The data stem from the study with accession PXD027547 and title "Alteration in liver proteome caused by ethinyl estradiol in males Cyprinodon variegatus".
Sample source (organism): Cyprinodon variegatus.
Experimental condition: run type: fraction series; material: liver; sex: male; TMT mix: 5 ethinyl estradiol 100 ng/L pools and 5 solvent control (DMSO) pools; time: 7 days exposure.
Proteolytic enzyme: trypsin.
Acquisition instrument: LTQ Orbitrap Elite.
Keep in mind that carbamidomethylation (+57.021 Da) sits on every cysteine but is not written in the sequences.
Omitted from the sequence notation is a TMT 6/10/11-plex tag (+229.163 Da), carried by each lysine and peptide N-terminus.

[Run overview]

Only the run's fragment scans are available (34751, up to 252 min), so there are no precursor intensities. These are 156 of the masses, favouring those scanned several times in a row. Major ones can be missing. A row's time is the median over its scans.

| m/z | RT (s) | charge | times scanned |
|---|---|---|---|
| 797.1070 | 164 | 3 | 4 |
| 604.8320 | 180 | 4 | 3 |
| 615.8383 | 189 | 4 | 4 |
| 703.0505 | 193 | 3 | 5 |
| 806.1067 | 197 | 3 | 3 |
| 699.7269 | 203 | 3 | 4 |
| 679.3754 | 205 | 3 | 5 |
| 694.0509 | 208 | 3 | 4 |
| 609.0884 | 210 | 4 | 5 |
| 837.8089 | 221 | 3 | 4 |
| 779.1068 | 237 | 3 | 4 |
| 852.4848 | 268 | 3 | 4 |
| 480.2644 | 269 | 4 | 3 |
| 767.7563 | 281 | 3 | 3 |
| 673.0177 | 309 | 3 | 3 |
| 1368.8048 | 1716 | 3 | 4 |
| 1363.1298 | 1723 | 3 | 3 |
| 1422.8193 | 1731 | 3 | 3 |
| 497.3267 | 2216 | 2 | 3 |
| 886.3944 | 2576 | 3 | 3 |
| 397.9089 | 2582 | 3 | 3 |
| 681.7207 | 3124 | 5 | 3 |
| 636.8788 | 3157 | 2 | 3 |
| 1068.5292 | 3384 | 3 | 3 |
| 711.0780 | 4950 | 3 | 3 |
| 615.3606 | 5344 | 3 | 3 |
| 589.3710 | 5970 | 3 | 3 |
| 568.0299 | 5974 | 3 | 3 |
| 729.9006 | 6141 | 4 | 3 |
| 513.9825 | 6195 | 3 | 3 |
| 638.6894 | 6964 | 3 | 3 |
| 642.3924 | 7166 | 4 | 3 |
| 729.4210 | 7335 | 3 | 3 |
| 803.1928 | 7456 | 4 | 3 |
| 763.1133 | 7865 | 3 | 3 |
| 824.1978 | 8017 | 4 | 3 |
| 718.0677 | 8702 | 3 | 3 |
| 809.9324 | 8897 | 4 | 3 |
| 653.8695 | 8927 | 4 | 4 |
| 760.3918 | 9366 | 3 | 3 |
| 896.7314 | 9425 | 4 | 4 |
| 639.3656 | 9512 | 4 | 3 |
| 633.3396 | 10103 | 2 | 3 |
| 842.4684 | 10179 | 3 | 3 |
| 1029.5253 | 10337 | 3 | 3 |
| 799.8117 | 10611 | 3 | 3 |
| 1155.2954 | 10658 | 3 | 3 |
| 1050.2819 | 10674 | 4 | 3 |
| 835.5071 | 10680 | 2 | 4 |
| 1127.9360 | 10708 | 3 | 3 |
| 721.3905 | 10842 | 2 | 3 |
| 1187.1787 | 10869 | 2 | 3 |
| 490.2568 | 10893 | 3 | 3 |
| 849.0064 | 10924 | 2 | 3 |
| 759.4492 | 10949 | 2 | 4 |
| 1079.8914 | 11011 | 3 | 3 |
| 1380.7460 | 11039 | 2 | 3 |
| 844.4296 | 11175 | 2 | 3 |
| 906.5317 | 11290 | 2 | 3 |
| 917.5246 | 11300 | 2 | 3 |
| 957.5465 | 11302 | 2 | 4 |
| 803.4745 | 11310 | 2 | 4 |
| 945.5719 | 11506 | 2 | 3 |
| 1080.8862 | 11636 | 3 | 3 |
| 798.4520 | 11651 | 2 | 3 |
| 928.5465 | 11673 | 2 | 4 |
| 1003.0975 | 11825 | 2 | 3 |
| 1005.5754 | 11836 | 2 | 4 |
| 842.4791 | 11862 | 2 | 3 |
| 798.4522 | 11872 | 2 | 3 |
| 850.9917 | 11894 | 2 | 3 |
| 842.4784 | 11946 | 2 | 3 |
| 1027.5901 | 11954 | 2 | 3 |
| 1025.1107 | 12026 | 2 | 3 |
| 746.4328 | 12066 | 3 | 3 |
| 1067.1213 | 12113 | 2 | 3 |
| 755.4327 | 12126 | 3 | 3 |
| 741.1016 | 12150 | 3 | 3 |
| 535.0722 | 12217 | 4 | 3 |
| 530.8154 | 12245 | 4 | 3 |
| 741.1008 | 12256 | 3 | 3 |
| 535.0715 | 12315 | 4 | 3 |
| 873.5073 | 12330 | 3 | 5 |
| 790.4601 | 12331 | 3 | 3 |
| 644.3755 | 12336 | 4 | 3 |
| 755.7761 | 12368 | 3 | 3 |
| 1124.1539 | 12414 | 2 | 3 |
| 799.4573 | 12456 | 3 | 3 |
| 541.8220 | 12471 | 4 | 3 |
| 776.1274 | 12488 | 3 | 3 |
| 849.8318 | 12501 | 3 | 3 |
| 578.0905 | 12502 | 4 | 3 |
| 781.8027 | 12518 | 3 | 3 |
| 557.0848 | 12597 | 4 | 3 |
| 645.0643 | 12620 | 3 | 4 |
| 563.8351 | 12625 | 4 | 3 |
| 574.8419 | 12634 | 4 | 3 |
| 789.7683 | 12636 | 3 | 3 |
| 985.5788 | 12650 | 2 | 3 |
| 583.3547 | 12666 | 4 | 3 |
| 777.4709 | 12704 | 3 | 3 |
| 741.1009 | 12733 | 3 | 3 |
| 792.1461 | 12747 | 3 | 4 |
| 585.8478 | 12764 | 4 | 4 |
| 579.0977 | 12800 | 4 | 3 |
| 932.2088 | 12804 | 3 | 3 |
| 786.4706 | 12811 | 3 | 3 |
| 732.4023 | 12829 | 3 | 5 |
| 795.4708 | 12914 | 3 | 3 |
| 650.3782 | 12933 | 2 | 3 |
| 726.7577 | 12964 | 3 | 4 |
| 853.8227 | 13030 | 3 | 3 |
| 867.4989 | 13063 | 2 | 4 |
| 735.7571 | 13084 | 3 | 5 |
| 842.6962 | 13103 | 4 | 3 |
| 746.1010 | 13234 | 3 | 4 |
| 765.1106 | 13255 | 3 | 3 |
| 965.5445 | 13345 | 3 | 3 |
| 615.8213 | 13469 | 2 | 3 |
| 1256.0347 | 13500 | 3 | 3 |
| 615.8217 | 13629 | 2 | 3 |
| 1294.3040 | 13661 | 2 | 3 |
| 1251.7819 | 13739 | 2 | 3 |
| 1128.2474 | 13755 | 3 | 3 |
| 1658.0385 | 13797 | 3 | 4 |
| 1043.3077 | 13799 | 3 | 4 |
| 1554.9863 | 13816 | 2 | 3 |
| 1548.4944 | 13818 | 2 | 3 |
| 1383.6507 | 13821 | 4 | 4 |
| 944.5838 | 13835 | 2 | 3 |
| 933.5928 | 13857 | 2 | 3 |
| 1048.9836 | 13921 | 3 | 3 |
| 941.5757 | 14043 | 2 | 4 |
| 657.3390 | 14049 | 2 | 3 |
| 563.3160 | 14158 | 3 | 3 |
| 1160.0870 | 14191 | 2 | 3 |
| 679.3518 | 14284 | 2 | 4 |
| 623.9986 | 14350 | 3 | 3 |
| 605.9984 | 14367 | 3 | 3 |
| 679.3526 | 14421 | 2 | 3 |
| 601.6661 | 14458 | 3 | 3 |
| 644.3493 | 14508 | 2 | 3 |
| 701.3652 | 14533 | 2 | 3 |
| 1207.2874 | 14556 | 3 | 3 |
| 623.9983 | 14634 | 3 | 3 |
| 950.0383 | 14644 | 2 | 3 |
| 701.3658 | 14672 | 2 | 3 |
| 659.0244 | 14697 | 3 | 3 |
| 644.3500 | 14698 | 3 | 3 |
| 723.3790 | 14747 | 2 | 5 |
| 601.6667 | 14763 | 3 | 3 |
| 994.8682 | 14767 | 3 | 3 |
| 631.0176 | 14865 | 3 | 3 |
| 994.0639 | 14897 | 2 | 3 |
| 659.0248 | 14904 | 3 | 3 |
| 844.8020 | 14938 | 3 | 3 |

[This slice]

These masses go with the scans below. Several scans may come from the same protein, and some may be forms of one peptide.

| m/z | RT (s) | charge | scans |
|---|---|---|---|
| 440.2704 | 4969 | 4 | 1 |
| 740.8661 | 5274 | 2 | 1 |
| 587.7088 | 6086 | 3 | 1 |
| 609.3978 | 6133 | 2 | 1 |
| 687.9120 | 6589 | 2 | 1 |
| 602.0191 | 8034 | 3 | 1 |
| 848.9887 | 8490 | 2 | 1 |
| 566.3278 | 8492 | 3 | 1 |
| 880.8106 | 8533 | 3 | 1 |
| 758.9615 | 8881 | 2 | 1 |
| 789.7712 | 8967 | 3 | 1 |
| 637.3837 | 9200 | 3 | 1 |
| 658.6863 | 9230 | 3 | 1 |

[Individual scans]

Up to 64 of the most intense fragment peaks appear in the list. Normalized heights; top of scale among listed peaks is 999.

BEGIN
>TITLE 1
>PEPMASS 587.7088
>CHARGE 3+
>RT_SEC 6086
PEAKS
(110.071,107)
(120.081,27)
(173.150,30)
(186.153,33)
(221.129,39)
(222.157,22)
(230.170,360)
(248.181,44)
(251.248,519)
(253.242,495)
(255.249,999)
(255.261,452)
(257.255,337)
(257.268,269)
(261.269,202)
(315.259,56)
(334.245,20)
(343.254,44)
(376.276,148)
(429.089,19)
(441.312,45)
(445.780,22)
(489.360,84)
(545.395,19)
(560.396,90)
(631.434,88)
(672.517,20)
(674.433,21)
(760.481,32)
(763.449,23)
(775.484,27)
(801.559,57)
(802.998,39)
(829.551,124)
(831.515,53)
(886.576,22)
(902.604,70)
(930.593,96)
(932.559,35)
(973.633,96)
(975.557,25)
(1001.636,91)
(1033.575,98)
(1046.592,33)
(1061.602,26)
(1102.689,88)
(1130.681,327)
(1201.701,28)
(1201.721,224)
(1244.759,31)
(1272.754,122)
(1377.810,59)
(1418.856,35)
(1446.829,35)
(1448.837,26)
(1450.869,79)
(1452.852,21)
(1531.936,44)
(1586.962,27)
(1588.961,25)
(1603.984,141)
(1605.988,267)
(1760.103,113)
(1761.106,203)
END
Best candidate: LKETAEAALK
Conf.: 99%
Source protein: Heat shock protein 4b (A0A3Q2DAN5)
Marked peaks: tag ion = 230.170 | a1 = 315.259 | b1 = 343.254 | y1 = 376.276 | y2 = 489.360 | y3 = 560.396 | y4 = 631.434 | a2 = 672.517 | y5 = 760.481 | a3 = 801.559 | b3 = 829.551 | y6 = 831.515 | a4 = 902.604 | b4 = 930.593 | y7 = 932.559 | b5 = 1001.636 | y8 = 1061.602 | a6 = 1102.689 | b6 = 1130.681 | b7 = 1201.721 | a8 = 1244.759 | b8 = 1272.754 | y9 = 1418.856 | prec = 1761.106

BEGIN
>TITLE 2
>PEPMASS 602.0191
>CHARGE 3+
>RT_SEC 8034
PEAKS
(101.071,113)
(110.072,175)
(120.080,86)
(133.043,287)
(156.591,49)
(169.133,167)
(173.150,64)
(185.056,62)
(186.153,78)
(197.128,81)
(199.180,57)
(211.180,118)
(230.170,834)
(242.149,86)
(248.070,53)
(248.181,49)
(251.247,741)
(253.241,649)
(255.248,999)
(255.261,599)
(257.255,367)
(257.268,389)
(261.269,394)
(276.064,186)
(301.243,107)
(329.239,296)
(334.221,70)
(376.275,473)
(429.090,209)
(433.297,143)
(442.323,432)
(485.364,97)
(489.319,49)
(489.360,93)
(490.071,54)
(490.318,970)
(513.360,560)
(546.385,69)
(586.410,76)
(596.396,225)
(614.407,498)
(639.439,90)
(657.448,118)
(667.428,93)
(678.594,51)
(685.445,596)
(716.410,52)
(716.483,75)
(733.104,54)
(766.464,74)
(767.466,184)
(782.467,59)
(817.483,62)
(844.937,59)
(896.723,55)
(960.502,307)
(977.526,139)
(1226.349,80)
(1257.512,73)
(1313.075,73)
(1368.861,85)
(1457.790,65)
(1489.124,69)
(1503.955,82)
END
Best candidate: VLATACDQLLGGK
Conf.: 99%
Source protein: Heat shock protein 4b (A0A3Q2DAN5)
Marked peaks: imm(Q) = 101.071 | imm(C(cam)) = 133.043 | tag ion = 230.170 | a1 = 301.243 | b1 = 329.239 | y1 = 376.275 | y2 = 433.297 | b2 = 442.323 | a3 = 485.364 | y3 = 490.318 | b3 = 513.360 | a4 = 586.410 | b4-18 = 596.396 | b4 = 614.407 | a5 = 657.448 | b5-18 = 667.428 | b5 = 685.445 | y5 = 716.483 | b7 = 960.502 | y12-18 = 1457.790

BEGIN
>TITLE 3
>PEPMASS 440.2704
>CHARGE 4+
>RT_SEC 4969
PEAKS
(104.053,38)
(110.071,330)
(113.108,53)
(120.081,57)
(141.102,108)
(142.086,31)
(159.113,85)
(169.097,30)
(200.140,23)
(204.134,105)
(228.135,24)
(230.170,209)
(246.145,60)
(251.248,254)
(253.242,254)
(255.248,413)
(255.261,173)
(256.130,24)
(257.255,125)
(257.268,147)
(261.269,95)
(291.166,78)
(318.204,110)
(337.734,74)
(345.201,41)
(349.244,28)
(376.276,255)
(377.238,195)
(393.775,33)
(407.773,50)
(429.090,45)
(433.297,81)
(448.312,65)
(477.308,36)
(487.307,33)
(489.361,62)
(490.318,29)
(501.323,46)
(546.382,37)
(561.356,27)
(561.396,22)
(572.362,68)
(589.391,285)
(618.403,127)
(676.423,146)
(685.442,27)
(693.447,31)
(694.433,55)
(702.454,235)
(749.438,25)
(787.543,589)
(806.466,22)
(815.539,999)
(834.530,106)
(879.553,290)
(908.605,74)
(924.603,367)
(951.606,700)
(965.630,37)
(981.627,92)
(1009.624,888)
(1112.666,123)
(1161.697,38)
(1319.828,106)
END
Best candidate: DKLHGMLEK
Conf.: 99%
Source protein: Heat shock protein 4b (A0A3Q2DAN5)
Marked peaks: imm(M) = 104.053 | imm(H) = 110.071 | tag ion = 230.170 | b4^3 = 318.204 | b1 = 345.201 | y1 = 376.276 | y2-18 = 487.307 | y3 = 618.403 | b2 = 702.454 | y4 = 749.438 | a3 = 787.543 | y5 = 806.466 | b3 = 815.539 | a5 = 981.627 | b5 = 1009.624

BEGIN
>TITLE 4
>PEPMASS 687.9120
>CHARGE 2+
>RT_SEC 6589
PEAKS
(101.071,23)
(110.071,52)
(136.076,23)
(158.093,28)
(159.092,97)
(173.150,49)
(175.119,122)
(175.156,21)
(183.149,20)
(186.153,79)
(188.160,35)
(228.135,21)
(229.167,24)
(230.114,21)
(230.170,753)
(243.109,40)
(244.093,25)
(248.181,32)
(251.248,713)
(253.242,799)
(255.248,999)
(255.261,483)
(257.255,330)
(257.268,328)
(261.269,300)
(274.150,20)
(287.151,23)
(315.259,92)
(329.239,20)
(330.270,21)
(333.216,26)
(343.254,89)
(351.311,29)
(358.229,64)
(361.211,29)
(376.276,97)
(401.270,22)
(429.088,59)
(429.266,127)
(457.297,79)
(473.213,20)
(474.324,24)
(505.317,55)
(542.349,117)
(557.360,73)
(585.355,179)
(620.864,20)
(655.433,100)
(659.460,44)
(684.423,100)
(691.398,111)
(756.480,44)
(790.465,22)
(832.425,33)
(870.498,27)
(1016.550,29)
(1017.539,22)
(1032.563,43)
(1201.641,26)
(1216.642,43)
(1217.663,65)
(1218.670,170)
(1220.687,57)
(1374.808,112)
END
Best candidate: LNQVWEK
Conf.: 90%
Source protein: Low density lipoprotein receptor-related protein associated protein 1 (A0A3Q2E5P7)
Marked peaks: imm(Q) = 101.071 | imm(W) = 159.092 | tag ion = 230.170 | a1 = 315.259 | b1 = 343.254 | y1 = 376.276 | b2 = 457.297 | y2 = 505.317 | a3 = 557.360 | b3 = 585.355 | b4 = 684.423 | y3 = 691.398 | y4 = 790.465 | b5 = 870.498 | y6 = 1032.563 | prec = 1374.808
Probably co-isolated: QAILTQWER, charge 2, m/z 687.39; its peaks: y1 = 175.119 | b2 = 429.266 | b3 = 542.349 | b4 = 655.433 | b5 = 756.480 | y6 = 832.425 | y8 = 1016.550

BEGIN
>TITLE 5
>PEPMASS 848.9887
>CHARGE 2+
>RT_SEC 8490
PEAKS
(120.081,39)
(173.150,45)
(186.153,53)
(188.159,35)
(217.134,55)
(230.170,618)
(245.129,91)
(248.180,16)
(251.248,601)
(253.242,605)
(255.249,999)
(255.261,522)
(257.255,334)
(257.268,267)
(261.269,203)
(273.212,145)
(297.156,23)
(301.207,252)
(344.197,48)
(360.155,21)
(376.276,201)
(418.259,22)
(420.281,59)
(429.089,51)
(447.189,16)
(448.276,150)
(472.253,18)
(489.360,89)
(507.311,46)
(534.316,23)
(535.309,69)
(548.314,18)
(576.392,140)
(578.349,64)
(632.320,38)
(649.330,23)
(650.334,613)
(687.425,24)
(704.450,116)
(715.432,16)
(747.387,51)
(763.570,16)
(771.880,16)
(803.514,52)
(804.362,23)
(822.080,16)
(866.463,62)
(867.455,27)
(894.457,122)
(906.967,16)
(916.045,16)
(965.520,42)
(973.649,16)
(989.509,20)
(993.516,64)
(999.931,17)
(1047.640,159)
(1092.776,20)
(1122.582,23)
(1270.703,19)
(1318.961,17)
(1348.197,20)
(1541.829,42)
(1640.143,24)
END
Best candidate: AFSDPFVQSLK
Conf.: 99%
Source protein: Heat shock protein 4b (A0A3Q2DAN5)
Marked peaks: imm(F) = 120.081 | tag ion = 230.170 | a1 = 273.212 | b1 = 301.207 | internal PFV = 344.197 | internal DPF = 360.155 | y1 = 376.276 | a2 = 420.281 | internal FSDP = 447.189 | b2 = 448.276 | internal PFVQ = 472.253 | y2 = 489.360 | a3 = 507.311 | b3 = 535.309 | y3 = 576.392 | b4-18 = 632.320 | b4 = 650.334 | y4-17 = 687.425 | y4 = 704.450 | b5 = 747.387 | y5 = 803.514 | a6 = 866.463 | b6 = 894.457 | b7 = 993.516 | y7 = 1047.640

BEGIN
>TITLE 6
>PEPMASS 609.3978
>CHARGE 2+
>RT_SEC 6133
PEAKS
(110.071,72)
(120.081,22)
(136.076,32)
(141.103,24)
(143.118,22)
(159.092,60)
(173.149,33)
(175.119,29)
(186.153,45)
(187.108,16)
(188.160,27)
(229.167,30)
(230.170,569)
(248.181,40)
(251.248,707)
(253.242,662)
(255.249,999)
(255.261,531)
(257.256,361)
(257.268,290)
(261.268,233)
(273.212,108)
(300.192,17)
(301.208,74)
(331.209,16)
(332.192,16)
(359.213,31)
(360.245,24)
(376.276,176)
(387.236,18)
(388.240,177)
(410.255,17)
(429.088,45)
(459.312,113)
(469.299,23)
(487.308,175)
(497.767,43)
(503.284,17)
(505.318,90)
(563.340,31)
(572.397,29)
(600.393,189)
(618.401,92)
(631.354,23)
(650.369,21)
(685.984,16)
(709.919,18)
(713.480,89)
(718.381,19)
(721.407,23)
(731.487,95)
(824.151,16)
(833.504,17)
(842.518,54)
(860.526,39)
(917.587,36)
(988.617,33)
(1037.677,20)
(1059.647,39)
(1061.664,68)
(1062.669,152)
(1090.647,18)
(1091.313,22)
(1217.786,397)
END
Best candidate: ASVLLEK
Conf.: 99%
Source protein: Threonine synthase like 1 (A0A3Q2CPL6)
Marked peaks: tag ion = 230.170 | a1 = 273.212 | internal SVL = 300.192 | b1 = 301.208 | a2 = 360.245 | y1 = 376.276 | b2 = 388.240 | a3 = 459.312 | b3-18 = 469.299 | b3 = 487.308 | y2 = 505.318 | a4 = 572.397 | b4 = 600.393 | y3 = 618.401 | b5 = 713.480 | y4 = 731.487 | b6 = 842.518 | y6 = 917.587 | prec = 1217.786

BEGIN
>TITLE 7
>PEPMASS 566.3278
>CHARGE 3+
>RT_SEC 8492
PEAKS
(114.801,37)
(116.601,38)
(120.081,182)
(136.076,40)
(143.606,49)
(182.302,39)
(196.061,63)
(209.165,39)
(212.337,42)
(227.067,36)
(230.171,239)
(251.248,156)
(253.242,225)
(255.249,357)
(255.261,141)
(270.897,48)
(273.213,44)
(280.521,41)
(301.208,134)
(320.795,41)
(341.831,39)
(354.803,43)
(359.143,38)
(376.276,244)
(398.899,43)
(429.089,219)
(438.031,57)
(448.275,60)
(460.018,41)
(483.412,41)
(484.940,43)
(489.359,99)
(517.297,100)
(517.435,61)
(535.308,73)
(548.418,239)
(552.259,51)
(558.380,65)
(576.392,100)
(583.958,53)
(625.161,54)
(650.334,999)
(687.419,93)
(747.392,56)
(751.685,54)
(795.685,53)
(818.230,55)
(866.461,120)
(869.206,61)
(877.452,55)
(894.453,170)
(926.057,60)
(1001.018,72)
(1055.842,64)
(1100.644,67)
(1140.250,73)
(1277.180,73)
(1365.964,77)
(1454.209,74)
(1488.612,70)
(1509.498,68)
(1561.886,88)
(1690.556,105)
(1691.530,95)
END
Same neutral mass as scan 5, in a different charge state and at about the same time. Shared peaks include that scan's b2, b3, b4, b5, b6, y1, y2 and y3.
Best candidate: AFSDPFVQSLK
Conf.: 99%
Source protein: Heat shock protein 4b (A0A3Q2DAN5)
Marked peaks: imm(F) = 120.081 | tag ion = 230.171 | a1 = 273.213 | b1 = 301.208 | y1 = 376.276 | b2 = 448.275 | y2 = 489.359 | b3-18 = 517.297 | b3 = 535.308 | y3-18 = 558.380 | y3 = 576.392 | b4 = 650.334 | y4-17 = 687.419 | b5 = 747.392 | a6 = 866.461 | b6 = 894.453

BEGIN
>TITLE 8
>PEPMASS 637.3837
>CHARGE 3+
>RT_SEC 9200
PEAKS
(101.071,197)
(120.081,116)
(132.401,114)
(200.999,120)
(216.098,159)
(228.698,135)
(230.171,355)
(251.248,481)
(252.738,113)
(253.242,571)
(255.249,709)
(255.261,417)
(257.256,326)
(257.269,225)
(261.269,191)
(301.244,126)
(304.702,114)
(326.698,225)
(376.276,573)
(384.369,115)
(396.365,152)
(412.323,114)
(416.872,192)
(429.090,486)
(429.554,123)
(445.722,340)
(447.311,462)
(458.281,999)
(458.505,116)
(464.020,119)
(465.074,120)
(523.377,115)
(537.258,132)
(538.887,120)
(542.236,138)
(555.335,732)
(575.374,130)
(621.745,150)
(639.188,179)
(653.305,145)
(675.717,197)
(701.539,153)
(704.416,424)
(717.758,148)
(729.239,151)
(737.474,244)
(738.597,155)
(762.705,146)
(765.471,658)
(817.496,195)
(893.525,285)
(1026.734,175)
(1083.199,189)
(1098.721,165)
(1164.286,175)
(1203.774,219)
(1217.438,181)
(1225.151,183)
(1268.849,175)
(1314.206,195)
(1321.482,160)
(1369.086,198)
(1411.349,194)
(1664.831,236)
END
Best candidate: VEPPLQSLLEQAK
Conf.: 99%
Source protein: Heat shock protein 4b (A0A3Q2DAN5)
Marked peaks: imm(Q) = 101.071 | tag ion = 230.171 | a1 = 301.244 | y1 = 376.276 | y2 = 447.311 | b2 = 458.281 | b3 = 555.335 | y3 = 575.374 | y4 = 704.416 | a5 = 737.474 | b5 = 765.471 | y5 = 817.496 | b6 = 893.525

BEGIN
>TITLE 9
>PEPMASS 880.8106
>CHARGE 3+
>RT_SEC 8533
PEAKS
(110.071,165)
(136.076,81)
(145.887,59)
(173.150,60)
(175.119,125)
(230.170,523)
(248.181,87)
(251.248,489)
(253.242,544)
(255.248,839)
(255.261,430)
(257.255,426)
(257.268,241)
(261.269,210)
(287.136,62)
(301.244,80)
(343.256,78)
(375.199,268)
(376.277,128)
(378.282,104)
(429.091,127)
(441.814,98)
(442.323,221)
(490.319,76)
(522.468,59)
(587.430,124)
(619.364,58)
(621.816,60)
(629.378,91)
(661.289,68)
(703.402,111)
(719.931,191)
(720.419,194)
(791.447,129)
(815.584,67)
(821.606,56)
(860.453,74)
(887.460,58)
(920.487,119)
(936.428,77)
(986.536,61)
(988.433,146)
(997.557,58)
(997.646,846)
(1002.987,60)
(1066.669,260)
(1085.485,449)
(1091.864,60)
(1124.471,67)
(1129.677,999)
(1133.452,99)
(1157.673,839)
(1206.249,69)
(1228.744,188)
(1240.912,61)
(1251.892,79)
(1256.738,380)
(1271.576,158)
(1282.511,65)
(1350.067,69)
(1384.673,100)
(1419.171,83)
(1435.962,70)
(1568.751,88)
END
Best candidate: KPVVDCVISVPSYFTDAER
Conf.: 99%
Source protein: a variant or close relative of Heat shock protein 4b (A0A3Q2DAN5)
Marked peaks: imm(Y) = 136.076 | y1 = 175.119 | tag ion = 230.170 | y2-17 = 287.136 | y3 = 375.199 | b4^2 = 441.814 | b5-18^2 = 490.319 | b1 = 587.430 | b9-18^2 = 719.931 | b9-17^2 = 720.419 | y8 = 988.433 | b5 = 997.646 | y9 = 1085.485 | a6 = 1129.677 | b6 = 1157.673 | a7 = 1228.744 | b7 = 1256.738 | y11 = 1271.576 | y12 = 1384.673

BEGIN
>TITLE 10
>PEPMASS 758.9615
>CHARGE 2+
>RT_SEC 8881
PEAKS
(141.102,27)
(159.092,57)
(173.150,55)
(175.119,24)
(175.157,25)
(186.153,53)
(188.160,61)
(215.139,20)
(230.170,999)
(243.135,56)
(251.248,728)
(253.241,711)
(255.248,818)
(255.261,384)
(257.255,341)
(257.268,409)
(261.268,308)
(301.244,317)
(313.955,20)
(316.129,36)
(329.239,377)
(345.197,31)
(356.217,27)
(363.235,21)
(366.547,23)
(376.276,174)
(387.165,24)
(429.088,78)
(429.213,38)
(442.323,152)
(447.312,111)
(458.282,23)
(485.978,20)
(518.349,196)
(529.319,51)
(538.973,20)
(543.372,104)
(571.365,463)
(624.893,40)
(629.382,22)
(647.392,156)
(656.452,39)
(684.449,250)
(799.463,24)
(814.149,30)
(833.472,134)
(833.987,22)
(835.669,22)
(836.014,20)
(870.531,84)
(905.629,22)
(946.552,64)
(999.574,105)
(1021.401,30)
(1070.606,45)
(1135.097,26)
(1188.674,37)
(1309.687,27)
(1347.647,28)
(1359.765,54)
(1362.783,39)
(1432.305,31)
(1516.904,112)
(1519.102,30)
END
Best candidate: VIELWEAAK
Conf.: 99%
Source protein: Low density lipoprotein receptor-related protein associated protein 1 (A0A3Q2E5P7)
Marked peaks: imm(W) = 159.092 | tag ion = 230.170 | a1 = 301.244 | b1 = 329.239 | internal IEL = 356.217 | y1 = 376.276 | internal WEA = 387.165 | internal ELW = 429.213 | b2 = 442.323 | y2 = 447.312 | y3 = 518.349 | a3 = 543.372 | b3 = 571.365 | y4-18 = 629.382 | y4 = 647.392 | a4 = 656.452 | b4 = 684.449 | y5 = 833.472 | b5 = 870.531 | y6 = 946.552 | b6 = 999.574 | b7 = 1070.606 | y8 = 1188.674 | prec = 1516.904

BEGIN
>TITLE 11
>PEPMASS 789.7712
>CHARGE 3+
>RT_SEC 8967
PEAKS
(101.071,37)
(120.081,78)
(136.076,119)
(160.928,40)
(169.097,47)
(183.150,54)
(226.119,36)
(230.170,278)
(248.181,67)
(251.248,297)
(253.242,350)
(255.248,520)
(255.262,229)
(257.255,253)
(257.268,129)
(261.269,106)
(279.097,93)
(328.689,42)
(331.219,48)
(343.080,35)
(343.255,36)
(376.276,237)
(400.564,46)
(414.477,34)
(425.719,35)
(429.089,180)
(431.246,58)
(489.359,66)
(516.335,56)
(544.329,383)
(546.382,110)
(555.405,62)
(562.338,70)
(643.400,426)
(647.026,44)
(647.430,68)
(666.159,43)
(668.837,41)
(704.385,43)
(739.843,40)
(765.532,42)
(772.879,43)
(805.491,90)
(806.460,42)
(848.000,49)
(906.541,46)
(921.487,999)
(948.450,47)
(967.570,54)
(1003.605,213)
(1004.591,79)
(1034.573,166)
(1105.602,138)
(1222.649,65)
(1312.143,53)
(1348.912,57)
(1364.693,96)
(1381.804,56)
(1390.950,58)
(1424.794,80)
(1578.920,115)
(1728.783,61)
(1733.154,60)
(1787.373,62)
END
Best candidate: NSLVYDIAQMPTGTTGIK
Conf.: 99%
Source protein: Heat shock protein 4b (A0A3Q2DAN5)
Marked peaks: imm(Q) = 101.071 | imm(Y) = 136.076 | tag ion = 230.170 | internal YD = 279.097 | y1 = 376.276 | b2 = 431.246 | y2 = 489.359 | a3 = 516.335 | b3 = 544.329 | y3 = 546.382 | b4 = 643.400 | y4 = 647.430 | y6 = 805.491 | b5 = 806.460 | y7 = 906.541 | b6 = 921.487 | y8 = 1003.605 | b7 = 1034.573 | b8 = 1105.602

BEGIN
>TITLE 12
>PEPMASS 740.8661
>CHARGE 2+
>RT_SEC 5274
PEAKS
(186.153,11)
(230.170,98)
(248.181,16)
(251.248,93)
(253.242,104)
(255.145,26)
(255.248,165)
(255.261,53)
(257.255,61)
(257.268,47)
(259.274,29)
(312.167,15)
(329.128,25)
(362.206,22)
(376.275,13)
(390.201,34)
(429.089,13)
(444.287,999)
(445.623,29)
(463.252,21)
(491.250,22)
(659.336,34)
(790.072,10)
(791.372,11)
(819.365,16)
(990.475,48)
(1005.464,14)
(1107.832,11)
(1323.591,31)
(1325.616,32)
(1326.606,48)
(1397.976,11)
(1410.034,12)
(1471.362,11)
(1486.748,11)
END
Best candidate: CTPACVSFGPR
Conf.: 90%
Source protein: Heat shock protein 4b (A0A3Q2DAN5)
Marked peaks: tag ion = 230.170 | y2-17 = 255.145 | y3-17 = 312.167 | a1 = 362.206 | b1 = 390.201 | a2 = 463.252 | b2 = 491.250 | b4 = 659.336 | a5 = 791.372 | b5 = 819.365 | y9 = 990.475 | b7 = 1005.464

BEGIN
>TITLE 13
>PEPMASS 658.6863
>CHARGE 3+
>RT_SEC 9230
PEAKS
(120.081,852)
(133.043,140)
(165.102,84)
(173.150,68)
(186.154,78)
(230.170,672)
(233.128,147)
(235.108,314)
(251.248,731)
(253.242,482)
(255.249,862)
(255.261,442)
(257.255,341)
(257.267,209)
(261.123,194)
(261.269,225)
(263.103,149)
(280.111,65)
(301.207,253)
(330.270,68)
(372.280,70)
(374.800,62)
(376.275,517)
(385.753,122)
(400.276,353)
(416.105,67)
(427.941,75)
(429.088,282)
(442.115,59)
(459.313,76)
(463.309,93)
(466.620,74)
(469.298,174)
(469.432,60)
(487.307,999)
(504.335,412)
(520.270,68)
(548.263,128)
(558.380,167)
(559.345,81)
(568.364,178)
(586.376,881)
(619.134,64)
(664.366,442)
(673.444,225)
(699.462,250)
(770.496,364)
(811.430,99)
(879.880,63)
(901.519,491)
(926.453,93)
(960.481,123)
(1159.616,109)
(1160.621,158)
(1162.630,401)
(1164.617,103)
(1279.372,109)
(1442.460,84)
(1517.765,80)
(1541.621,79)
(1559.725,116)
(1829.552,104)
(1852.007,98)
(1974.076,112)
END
Best candidate: AVSVLSDFDFCQK
Conf.: 99%
Source protein: Threonine synthase like 1 (A0A3Q2CPL6)
Marked peaks: imm(F) = 120.081 | imm(C(cam)) = 133.043 | tag ion = 230.170 | internal DF-28 = 235.108 | internal DF = 263.103 | b1 = 301.207 | a2 = 372.280 | y1 = 376.275 | b2 = 400.276 | a3 = 459.313 | b3-18 = 469.298 | b3 = 487.307 | y2 = 504.335 | a4 = 558.380 | b4-18 = 568.364 | b4 = 586.376 | y3 = 664.366 | b5 = 699.462 | y4 = 811.430 | b7 = 901.519 | y5 = 926.453

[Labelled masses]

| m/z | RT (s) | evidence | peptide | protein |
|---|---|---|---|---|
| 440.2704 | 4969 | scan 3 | DKLHGMLEK | Heat shock protein 4b (A0A3Q2DAN5) |
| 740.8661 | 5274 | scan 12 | CTPACVSFGPR | Heat shock protein 4b (A0A3Q2DAN5) |
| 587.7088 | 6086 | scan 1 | LKETAEAALK | Heat shock protein 4b (A0A3Q2DAN5) |
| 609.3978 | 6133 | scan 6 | ASVLLEK | Threonine synthase like 1 (A0A3Q2CPL6) |
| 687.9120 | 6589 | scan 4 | LNQVWEK | Low density lipoprotein receptor-related protein associated protein 1 (A0A3Q2E5P7) |
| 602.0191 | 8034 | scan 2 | VLATACDQLLGGK | Heat shock protein 4b (A0A3Q2DAN5) |
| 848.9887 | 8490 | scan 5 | AFSDPFVQSLK | Heat shock protein 4b (A0A3Q2DAN5) |
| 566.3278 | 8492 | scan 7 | AFSDPFVQSLK | Heat shock protein 4b (A0A3Q2DAN5) |
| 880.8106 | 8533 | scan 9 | KPVVDCVISVPSYFTDAER | a variant or close relative of Heat shock protein 4b (A0A3Q2DAN5) |
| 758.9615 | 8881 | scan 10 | VIELWEAAK | Low density lipoprotein receptor-related protein associated protein 1 (A0A3Q2E5P7) |
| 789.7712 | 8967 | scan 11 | NSLVYDIAQMPTGTTGIK | Heat shock protein 4b (A0A3Q2DAN5) |
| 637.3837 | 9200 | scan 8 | VEPPLQSLLEQAK | Heat shock protein 4b (A0A3Q2DAN5) |
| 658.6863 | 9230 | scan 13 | AVSVLSDFDFCQK | Threonine synthase like 1 (A0A3Q2CPL6) |

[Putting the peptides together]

- Scans 1, 2, 3, 5, 7, 8, 9, 11 and 12: 8 peptides of Heat shock protein 4b (A0A3Q2DAN5) or of its close relatives.
- Scans 4 and 10: 2 peptides of Low density lipoprotein receptor-related protein associated protein 1 (A0A3Q2E5P7). These scans cover residues 77-83 and 277-285 of its 379 residues.
- Scans 6 and 13: 2 peptides of Threonine synthase like 1 (A0A3Q2CPL6). These scans cover residues 301-307 and 439-451 of its 755 residues.